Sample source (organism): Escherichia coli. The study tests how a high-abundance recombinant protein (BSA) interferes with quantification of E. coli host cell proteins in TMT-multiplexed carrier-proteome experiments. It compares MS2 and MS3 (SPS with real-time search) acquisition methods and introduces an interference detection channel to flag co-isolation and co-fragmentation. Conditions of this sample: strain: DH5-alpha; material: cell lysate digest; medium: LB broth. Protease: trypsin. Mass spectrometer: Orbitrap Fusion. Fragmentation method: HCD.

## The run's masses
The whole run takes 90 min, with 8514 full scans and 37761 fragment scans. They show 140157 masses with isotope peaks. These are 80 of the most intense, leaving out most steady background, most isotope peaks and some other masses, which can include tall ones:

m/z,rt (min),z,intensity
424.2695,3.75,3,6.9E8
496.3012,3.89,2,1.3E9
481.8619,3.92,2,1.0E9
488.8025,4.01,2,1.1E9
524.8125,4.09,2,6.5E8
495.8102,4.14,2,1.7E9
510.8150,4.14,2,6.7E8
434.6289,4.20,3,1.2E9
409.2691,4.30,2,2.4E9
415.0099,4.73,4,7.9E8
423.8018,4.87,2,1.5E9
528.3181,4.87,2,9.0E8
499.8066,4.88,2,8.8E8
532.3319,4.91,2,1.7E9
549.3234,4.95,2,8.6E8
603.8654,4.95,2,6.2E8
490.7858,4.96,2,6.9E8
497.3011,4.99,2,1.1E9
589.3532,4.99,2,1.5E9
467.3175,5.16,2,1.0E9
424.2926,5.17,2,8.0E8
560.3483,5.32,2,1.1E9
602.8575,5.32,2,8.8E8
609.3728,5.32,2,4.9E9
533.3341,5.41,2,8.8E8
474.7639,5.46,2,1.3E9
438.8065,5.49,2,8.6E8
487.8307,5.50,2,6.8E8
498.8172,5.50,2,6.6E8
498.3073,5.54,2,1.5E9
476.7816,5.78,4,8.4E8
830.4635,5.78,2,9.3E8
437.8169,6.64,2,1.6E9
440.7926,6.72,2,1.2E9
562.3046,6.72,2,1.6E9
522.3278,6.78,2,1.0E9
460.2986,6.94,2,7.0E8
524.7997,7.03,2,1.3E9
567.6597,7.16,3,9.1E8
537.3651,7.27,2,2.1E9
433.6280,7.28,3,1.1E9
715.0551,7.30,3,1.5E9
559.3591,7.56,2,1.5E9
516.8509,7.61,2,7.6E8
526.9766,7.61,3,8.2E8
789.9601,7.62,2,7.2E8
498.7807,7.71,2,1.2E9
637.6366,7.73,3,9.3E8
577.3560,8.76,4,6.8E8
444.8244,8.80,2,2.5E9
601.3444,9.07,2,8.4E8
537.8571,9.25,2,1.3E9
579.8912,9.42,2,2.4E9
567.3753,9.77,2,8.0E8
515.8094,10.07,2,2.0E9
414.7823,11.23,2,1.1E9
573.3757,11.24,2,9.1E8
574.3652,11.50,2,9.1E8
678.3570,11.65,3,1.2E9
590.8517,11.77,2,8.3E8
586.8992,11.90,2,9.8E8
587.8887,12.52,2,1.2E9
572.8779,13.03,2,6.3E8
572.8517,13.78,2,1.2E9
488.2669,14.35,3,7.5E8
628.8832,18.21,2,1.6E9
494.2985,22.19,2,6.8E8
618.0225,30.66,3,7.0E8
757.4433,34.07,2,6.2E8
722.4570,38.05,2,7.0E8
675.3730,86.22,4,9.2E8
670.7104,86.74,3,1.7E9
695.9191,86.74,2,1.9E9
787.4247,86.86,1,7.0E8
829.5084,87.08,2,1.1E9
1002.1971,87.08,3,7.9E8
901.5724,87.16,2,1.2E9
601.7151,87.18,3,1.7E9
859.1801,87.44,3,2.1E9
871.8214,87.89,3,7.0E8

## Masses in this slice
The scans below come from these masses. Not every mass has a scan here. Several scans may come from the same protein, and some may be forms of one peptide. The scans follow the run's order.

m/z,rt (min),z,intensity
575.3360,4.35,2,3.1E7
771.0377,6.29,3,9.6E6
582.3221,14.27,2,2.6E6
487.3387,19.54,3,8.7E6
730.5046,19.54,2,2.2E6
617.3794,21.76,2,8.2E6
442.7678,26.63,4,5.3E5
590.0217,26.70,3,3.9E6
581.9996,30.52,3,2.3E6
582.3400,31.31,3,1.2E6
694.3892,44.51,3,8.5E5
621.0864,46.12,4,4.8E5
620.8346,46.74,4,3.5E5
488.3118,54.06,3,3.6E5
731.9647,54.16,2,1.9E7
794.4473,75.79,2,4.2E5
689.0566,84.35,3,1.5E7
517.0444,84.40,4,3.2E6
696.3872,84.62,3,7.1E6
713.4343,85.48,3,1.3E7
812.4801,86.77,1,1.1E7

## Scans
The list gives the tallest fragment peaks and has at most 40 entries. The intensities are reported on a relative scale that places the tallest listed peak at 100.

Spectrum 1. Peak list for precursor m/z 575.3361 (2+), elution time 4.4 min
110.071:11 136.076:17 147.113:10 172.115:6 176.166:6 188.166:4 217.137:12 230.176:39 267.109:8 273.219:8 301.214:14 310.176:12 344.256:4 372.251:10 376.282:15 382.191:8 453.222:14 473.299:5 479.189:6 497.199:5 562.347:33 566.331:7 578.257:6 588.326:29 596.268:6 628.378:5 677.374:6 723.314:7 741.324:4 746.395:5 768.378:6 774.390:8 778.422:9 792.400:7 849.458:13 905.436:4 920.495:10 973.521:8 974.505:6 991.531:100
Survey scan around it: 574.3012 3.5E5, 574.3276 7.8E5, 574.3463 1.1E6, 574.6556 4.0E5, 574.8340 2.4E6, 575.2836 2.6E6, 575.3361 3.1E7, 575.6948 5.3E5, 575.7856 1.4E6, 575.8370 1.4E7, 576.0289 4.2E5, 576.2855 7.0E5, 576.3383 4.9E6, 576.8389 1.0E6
Best match: [TMT6plex]-AATDGEK[TMT6plex]
Confidence: high
Alternative assignments: none close
From: Polyribonucleotide nucleotidyltransferase (pnp, Q8X9M3)
Assignments:
a1: 273.22
b1: 301.21
a2: 344.26
b2: 372.25
y1: 376.28
b3: 473.30
y3: 562.35
p-18^2+: 566.33
b4: 588.33
y4: 677.37
a6: 746.40
b6: 774.39
y5: 778.42
y6: 849.46

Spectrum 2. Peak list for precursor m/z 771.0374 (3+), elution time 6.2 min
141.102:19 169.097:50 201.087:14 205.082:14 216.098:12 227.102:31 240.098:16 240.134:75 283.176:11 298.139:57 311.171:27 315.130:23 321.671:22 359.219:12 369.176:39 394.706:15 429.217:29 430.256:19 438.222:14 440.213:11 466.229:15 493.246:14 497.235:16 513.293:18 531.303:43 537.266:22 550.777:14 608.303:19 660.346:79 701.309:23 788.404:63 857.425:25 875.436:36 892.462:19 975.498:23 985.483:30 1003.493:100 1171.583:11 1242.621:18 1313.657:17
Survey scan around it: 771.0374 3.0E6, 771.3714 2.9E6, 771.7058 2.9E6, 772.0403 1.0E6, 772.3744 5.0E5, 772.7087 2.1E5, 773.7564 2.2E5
Best match: [TMT6plex]-EATEQSQPAAAPEAPAAEQGE
Confidence: high
Alternative assignments: none close
From: Polyribonucleotide nucleotidyltransferase (pnp, Q8X9M3)
Assignments:
internal-PA-28: 141.10
internal-PA: 169.10
internal-EA: 201.09
y2: 205.08
internal-QS: 216.10
internal-PE: 227.10
internal-PAA: 240.13
internal-APE: 298.14
internal-PAAA: 311.17
y3-18: 315.13
b1: 359.22
internal-AAPE: 369.18
b2: 430.26
internal-PEAPA: 466.23
internal-PAAEQ: 497.24
b3-18: 513.29
b3: 531.30
internal-PAAAPE: 537.27
b4: 660.35
y7: 701.31
b5: 788.40
b6-18: 857.43
b6: 875.44
a7: 975.50
b7-18: 985.48
b7: 1003.49
b9: 1171.58
b10: 1242.62
b11: 1313.66

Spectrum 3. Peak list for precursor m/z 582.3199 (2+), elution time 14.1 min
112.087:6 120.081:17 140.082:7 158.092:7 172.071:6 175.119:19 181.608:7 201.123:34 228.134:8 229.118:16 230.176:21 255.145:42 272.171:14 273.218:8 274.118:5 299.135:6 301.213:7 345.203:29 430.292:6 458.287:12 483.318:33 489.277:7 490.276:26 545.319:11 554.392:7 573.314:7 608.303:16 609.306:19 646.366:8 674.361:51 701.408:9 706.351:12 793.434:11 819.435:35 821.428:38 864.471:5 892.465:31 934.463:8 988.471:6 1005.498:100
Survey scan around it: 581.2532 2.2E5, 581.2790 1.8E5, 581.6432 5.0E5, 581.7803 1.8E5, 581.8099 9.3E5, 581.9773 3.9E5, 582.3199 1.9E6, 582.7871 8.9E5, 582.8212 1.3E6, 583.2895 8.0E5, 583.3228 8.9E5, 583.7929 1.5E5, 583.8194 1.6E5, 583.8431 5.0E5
Best match: [TMT6plex]-DISEFAPR
Confidence: high
Alternative assignments: none close
From: Polyribonucleotide nucleotidyltransferase (pnp, Q8X9M3)
Assignments:
Imm-R-17: 112.09
Imm-F: 120.08
y1-17: 158.09
y1: 175.12
internal-IS: 201.12
y2-17: 255.15
y2: 272.17
b1: 345.20
a2: 430.29
b2: 458.29
y4: 490.28
b3: 545.32
p-18^2+: 573.31
a4: 646.37
b4: 674.36
y6: 706.35
a5: 793.43
y7: 819.44
b5: 821.43
a6: 864.47
b6: 892.47

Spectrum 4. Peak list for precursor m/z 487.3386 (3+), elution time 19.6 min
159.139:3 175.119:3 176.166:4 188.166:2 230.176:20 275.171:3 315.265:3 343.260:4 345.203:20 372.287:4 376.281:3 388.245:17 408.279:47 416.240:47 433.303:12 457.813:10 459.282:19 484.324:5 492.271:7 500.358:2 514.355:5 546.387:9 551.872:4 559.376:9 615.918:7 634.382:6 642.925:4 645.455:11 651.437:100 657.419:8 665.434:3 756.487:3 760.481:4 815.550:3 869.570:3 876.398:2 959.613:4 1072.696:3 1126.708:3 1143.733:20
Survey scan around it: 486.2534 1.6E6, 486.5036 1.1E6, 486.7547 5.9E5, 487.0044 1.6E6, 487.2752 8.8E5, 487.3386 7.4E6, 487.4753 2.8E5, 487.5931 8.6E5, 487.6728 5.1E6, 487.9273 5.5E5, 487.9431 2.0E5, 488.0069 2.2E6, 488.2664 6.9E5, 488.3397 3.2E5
Best match: [TMT6plex]-IK[TMT6plex]DVIGK[TMT6plex]
Confidence: high
Alternative assignments: none close
From: Polyribonucleotide nucleotidyltransferase (pnp, Q8X9M3)
Assignments:
a1: 315.27
b1: 343.26
y1: 376.28
b3^2+: 408.28
y2: 433.30
b4^2+: 457.81
b5^2+: 514.36
y3: 546.39
y6^2+: 559.38
y4: 645.46
y5: 760.48
b3: 815.55

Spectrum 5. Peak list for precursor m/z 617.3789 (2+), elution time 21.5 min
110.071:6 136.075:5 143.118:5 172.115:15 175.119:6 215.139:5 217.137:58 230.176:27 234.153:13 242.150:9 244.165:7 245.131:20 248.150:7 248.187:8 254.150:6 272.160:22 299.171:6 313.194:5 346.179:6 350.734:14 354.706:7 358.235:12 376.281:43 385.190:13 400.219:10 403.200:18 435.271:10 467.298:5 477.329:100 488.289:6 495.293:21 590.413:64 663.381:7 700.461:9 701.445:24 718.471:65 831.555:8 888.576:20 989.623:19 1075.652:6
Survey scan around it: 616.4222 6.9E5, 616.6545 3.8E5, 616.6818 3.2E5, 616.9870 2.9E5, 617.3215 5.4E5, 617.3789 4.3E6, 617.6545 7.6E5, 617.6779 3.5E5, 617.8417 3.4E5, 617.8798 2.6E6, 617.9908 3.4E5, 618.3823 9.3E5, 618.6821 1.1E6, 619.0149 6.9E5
Best match: MITGIQITK[TMT6plex]
Confidence: high
Alternative assignments: none close
From: Autonomous glycyl radical cofactor (grcA, P68067)
Assignments:
internal-IT: 215.14
a2: 217.14
internal-IQ: 242.15
b2: 245.13
internal-ITG-18: 254.15
internal-ITG: 272.16
internal-GIQ: 299.17
b3: 346.18
y4-18^2+: 350.73
y1: 376.28
b4-18: 385.19
internal-TGIQ: 400.22
b4: 403.20
y2: 477.33
y3: 590.41
y4-18: 700.46
y4-17: 701.45
y4: 718.47
y5: 831.56
y6: 888.58
y7: 989.62

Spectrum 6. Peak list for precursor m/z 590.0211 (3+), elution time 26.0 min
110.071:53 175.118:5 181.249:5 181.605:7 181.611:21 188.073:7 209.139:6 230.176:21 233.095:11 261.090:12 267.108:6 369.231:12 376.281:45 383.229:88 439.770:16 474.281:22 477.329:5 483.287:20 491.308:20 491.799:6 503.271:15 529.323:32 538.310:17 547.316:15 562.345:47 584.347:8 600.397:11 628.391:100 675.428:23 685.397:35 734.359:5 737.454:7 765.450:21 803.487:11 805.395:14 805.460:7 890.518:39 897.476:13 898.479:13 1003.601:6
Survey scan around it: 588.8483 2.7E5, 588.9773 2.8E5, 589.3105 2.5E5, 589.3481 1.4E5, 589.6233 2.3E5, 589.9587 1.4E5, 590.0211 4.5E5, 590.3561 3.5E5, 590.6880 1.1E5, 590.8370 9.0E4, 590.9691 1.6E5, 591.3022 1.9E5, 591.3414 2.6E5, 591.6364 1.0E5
Best match: [TMT6plex]-EGLVHISQIADK[TMT6plex]
Confidence: high
Alternative assignments: none close
From: Polyribonucleotide nucleotidyltransferase (pnp, Q8X9M3)
Assignments:
Imm-H: 110.07
y1: 376.28
b5^2+: 383.23
b6^2+: 439.77
y2-17: 474.28
b7^2+: 483.29
y2: 491.31
b3: 529.32
b8-18^2+: 538.31
b8^2+: 547.32
y3: 562.35
p-17^3+: 584.35
a4: 600.40
b4: 628.39
y4: 675.43
a5: 737.45
b5: 765.45
y5: 803.49
y6: 890.52
y7: 1003.60

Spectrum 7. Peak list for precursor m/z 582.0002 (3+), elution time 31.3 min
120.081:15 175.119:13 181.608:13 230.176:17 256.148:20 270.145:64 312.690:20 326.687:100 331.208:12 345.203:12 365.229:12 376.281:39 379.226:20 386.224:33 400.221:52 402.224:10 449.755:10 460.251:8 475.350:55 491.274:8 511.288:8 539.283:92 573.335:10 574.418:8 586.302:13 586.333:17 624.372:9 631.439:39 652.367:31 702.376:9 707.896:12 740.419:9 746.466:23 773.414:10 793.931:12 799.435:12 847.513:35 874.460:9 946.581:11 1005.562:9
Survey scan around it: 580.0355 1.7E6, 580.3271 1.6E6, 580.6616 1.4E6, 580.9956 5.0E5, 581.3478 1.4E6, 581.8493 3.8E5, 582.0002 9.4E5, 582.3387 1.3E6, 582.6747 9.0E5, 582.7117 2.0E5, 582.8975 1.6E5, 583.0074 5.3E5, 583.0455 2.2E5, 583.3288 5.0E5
Best match: [TMT6plex]-RIEEITAEIEVGR
Confidence: fairly high
Alternative assignments: none close
From: Polyribonucleotide nucleotidyltransferase (pnp, Q8X9M3)
Assignments:
y1: 175.12
y3: 331.21
b4^2+: 379.23
y4: 460.25
y5: 573.34
b8^2+: 586.33
y6: 702.38
b4-17: 740.42
y7: 773.41
y8: 874.46

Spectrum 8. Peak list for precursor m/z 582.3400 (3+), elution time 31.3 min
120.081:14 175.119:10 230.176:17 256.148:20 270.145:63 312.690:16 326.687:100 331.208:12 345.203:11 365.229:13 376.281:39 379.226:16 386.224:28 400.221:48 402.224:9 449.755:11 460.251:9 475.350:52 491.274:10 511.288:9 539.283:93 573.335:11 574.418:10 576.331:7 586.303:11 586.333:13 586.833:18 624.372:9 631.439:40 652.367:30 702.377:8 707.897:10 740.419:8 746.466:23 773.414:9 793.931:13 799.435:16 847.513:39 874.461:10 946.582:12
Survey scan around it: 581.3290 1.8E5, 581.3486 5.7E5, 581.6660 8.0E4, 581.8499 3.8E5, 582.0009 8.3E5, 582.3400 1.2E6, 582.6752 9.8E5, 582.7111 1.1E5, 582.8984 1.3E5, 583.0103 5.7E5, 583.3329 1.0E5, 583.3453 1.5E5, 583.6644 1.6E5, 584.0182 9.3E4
Best match: [TMT6plex]-RIEEITAEIEVGR via the M+1 peak
Confidence: fairly high
Alternative assignments: none close
From: Polyribonucleotide nucleotidyltransferase (pnp, Q8X9M3)
Assignments:
y1: 175.12
y3: 331.21
b4^2+: 379.23
y4: 460.25
y5: 573.34
b8^2+: 586.33
b8^2+ iso1: 586.83
y6: 702.38
b4-17: 740.42
y7: 773.41
y8: 874.46

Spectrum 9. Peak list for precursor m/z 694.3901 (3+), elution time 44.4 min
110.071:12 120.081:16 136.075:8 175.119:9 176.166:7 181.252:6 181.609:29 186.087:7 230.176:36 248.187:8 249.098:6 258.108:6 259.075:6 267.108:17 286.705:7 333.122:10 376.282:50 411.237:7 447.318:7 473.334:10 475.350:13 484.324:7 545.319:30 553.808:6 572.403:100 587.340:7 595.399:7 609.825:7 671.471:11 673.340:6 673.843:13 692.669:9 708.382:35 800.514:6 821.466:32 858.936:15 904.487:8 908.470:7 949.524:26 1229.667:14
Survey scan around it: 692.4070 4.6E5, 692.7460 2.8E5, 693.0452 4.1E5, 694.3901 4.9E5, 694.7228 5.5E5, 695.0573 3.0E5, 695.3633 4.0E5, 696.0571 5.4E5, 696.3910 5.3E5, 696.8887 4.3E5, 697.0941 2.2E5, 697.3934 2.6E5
Best match: [TMT6plex]-VTDYLQM[Oxidation]GQEVPVK[TMT6plex]
Confidence: high
Alternative assignments: none close
From: Polyribonucleotide nucleotidyltransferase (pnp, Q8X9M3)
Assignments:
Imm-Y: 136.08
internal-GQ: 186.09
internal-QE: 258.11
y3^2+: 286.71
y1: 376.28
y2: 475.35
b3: 545.32
y3: 572.40
y4: 671.47
b4: 708.38
y5: 800.51
b5: 821.47
b6: 949.52

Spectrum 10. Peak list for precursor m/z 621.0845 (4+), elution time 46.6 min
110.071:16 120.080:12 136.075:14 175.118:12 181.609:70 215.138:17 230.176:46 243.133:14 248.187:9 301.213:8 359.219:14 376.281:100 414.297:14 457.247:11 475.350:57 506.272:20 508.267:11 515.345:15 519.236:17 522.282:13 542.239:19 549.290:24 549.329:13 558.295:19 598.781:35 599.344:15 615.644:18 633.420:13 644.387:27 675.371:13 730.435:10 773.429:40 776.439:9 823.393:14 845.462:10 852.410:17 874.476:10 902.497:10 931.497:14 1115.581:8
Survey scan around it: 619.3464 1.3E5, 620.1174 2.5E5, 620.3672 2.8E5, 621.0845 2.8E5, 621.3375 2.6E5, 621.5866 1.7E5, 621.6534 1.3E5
Best match: [TMT6plex]-ALTEETGTTIEIEDDGTVK[TMT6plex] via the M+1 peak
Confidence: high
Alternative assignments: none close
From: Polyribonucleotide nucleotidyltransferase (pnp, Q8X9M3)
Assignments:
b1: 301.21
y1: 376.28
b2: 414.30
y2: 475.35
b3: 515.35
y4: 633.42
b4: 644.39
y5-18: 730.44
b5: 773.43
y6-18: 845.46
b6: 874.48
b7: 931.50
b9-18: 1115.58

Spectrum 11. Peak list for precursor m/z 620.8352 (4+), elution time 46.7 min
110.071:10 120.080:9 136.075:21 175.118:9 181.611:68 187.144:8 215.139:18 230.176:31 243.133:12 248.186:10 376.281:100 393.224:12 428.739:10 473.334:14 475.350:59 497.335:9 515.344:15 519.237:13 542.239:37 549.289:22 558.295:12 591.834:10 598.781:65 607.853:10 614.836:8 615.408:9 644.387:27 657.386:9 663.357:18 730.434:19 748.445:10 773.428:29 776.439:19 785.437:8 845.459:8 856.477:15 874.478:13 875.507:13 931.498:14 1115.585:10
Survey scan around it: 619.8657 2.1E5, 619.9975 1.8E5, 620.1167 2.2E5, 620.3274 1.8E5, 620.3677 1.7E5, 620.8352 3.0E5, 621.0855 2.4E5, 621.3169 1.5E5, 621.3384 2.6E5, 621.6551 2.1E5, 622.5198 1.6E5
Best match: [TMT6plex]-ALTEETGTTIEIEDDGTVK[TMT6plex]
Confidence: fairly high
Alternative assignments: none close
From: Polyribonucleotide nucleotidyltransferase (pnp, Q8X9M3)
Assignments:
internal-LT-28: 187.14
internal-LT: 215.14
internal-IE: 243.13
y1: 376.28
y2: 475.35
b3-18: 497.34
b3: 515.34
y4-18: 615.41
b4: 644.39
y5-18: 730.43
y5: 748.45
b5: 773.43
y6-18: 845.46
b6-18: 856.48
b6: 874.48
b7: 931.50
b9-18: 1115.59

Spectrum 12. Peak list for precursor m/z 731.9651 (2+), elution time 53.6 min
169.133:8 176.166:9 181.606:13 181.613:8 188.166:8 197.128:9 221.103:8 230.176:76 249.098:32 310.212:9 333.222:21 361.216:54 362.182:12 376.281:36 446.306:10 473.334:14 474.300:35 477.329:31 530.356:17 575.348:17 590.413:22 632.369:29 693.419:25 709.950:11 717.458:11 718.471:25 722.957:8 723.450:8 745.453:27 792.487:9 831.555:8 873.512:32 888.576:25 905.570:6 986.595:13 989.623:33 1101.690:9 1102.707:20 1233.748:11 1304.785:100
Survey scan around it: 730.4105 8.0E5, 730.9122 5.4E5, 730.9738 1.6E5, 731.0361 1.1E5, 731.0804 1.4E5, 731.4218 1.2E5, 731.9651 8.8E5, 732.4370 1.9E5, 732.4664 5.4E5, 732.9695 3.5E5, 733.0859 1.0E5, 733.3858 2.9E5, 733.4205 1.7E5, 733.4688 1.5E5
Compared with scan 5, this peptide measures about 229.17 Da heavier. Shared peaks include that scan's y1, y2, y3, y4, y5, y6 and y7. Shifted by that mass: that scan's b2 to 474.30, b3 to 575.35, b4 to 632.37.
Best match: [TMT6plex]-MITGIQITK[TMT6plex]
Confidence: high
Alternative assignments: none close
From: Autonomous glycyl radical cofactor (grcA, P68067)
Assignments:
a1: 333.22
b1: 361.22
y1: 376.28
a2: 446.31
b2: 474.30
y2: 477.33
b3: 575.35
y3: 590.41
b4: 632.37
a5: 717.46
y4: 718.47
p-18^2+: 722.96
p-17^2+: 723.45
b5: 745.45
y5: 831.56
b6: 873.51
y6: 888.58
b7: 986.60
y7: 989.62
y8: 1102.71

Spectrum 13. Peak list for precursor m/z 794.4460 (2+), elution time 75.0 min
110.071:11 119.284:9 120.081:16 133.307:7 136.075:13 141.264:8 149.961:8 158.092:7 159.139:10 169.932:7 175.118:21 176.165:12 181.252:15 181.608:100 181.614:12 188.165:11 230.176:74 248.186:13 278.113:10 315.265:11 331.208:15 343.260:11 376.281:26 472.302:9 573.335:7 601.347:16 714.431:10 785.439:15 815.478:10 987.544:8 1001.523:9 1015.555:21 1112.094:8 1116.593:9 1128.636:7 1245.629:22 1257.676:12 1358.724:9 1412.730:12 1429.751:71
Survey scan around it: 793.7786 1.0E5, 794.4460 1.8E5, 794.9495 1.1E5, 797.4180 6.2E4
Against scan 7, this peptide measures about 156.10 Da lighter. Recurring here: scan 7's y1, y3 and y5.
Best match: [TMT6plex]-IEEITAEIEVGR
Confidence: high
Alternative assignments: none close
From: Polyribonucleotide nucleotidyltransferase (pnp, Q8X9M3)
Assignments:
y1-17: 158.09
y1: 175.12
a1: 315.27
y3: 331.21
b1: 343.26
b2: 472.30
y5: 573.34
b3: 601.35
b4: 714.43
p-18^2+: 785.44
b5: 815.48
y9: 987.54
b7: 1015.56
y10: 1116.59
b8: 1128.64
y11: 1245.63
b9: 1257.68

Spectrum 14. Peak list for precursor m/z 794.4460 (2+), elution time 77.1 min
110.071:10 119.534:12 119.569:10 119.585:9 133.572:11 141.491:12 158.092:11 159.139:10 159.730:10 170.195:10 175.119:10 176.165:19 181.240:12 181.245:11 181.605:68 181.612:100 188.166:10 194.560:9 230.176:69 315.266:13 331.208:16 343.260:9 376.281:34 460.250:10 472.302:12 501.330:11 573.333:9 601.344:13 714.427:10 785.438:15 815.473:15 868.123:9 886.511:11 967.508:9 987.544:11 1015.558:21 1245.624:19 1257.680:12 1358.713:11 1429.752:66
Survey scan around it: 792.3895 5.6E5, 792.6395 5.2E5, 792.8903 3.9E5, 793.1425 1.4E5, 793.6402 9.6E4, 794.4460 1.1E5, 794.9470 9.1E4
The same precursor as scan 13, but 2 min later. The peaks in common include scan 13's b5, b7, b9, y1, y3, y5, y9 and y11.
Best match: [TMT6plex]-IEEITAEIEVGR
Confidence: high
Alternative assignments: none close
From: Polyribonucleotide nucleotidyltransferase (pnp, Q8X9M3)
Assignments:
y1-17: 158.09
y1: 175.12
a1: 315.27
y3: 331.21
b1: 343.26
y4: 460.25
b2: 472.30
y5: 573.33
b3: 601.34
b4: 714.43
p-18^2+: 785.44
b5: 815.47
b6: 886.51
y9: 987.54
b7: 1015.56
y11: 1245.62
b9: 1257.68

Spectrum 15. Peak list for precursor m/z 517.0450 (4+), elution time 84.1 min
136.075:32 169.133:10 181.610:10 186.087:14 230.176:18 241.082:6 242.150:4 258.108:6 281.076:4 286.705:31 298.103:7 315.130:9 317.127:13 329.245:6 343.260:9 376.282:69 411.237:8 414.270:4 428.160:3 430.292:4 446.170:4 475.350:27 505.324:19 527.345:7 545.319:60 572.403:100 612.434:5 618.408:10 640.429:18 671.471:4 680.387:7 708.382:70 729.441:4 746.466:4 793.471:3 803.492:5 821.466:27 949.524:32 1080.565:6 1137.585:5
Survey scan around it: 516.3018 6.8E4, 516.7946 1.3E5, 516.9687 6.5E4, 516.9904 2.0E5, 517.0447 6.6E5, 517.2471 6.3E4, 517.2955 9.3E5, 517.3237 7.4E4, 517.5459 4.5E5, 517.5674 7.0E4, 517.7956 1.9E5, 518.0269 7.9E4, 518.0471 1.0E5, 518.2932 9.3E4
Compared with scan 9, the neutral mass is about 16.00 Da lighter. Shared peaks include scan 9's b4, b5, b6, y1, y2, y3, y3^2+ and y4.
Best match: [TMT6plex]-VTDYLQMGQEVPVK[TMT6plex]
Confidence: high
Alternative assignments: none close
From: Polyribonucleotide nucleotidyltransferase (pnp, Q8X9M3)
Assignments:
Imm-Y: 136.08
y3^2+: 286.71
b1: 329.25
y1: 376.28
b2: 430.29
y2: 475.35
b3: 545.32
y3: 572.40
y4: 671.47
a4: 680.39
b4: 708.38
a5: 793.47
b5: 821.47
b6: 949.52
b7: 1080.57
b8: 1137.59

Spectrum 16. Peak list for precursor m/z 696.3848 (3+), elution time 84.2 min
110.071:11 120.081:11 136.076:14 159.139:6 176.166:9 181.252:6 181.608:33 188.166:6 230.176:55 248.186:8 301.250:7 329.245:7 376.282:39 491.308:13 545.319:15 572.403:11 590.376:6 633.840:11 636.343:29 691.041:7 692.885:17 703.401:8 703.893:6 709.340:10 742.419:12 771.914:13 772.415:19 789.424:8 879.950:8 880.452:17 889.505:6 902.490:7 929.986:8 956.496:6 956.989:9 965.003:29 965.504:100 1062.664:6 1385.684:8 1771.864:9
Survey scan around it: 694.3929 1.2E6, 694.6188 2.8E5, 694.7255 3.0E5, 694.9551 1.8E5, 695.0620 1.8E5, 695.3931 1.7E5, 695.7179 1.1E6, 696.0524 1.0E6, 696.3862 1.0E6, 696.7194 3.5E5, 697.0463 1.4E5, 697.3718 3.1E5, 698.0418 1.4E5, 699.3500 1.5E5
Best match: none found

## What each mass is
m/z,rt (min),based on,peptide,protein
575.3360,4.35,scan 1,[TMT6plex]-AATDGEK[TMT6plex],pnp
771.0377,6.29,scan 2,[TMT6plex]-EATEQSQPAAAPEAPAAEQGE,pnp
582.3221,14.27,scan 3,[TMT6plex]-DISEFAPR,pnp
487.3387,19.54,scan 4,[TMT6plex]-IK[TMT6plex]DVIGK[TMT6plex],pnp
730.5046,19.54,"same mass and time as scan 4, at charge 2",[TMT6plex]-IK[TMT6plex]DVIGK[TMT6plex],pnp
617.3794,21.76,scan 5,MITGIQITK[TMT6plex],grcA
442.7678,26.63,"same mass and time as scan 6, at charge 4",[TMT6plex]-EGLVHISQIADK[TMT6plex],pnp
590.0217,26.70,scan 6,[TMT6plex]-EGLVHISQIADK[TMT6plex],pnp
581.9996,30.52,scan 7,[TMT6plex]-RIEEITAEIEVGR,pnp
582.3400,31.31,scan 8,[TMT6plex]-RIEEITAEIEVGR via the M+1 peak,pnp
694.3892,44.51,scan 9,[TMT6plex]-VTDYLQM[Oxidation]GQEVPVK[TMT6plex],pnp
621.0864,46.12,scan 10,[TMT6plex]-ALTEETGTTIEIEDDGTVK[TMT6plex] via the M+1 peak,pnp
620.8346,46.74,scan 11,[TMT6plex]-ALTEETGTTIEIEDDGTVK[TMT6plex],pnp
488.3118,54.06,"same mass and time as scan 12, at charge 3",[TMT6plex]-MITGIQITK[TMT6plex],grcA
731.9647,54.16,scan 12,[TMT6plex]-MITGIQITK[TMT6plex],grcA
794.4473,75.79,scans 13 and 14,[TMT6plex]-IEEITAEIEVGR,pnp
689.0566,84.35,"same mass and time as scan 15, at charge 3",[TMT6plex]-VTDYLQMGQEVPVK[TMT6plex],pnp
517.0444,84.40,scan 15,[TMT6plex]-VTDYLQMGQEVPVK[TMT6plex],pnp
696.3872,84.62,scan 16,unknown,-
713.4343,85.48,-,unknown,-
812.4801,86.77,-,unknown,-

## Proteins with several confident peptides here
- Scans 1, 2, 3, 4, 6, 7, 8, 9, 10, 11, 13, 14 and 15: 9 peptides of Polyribonucleotide nucleotidyltransferase (pnp, Q8X9M3). These scans cover residues 547-554, 565-571, 578-596, 598-604, 611-623, 646-657, 662-675 and 691-711 of its 711 residues.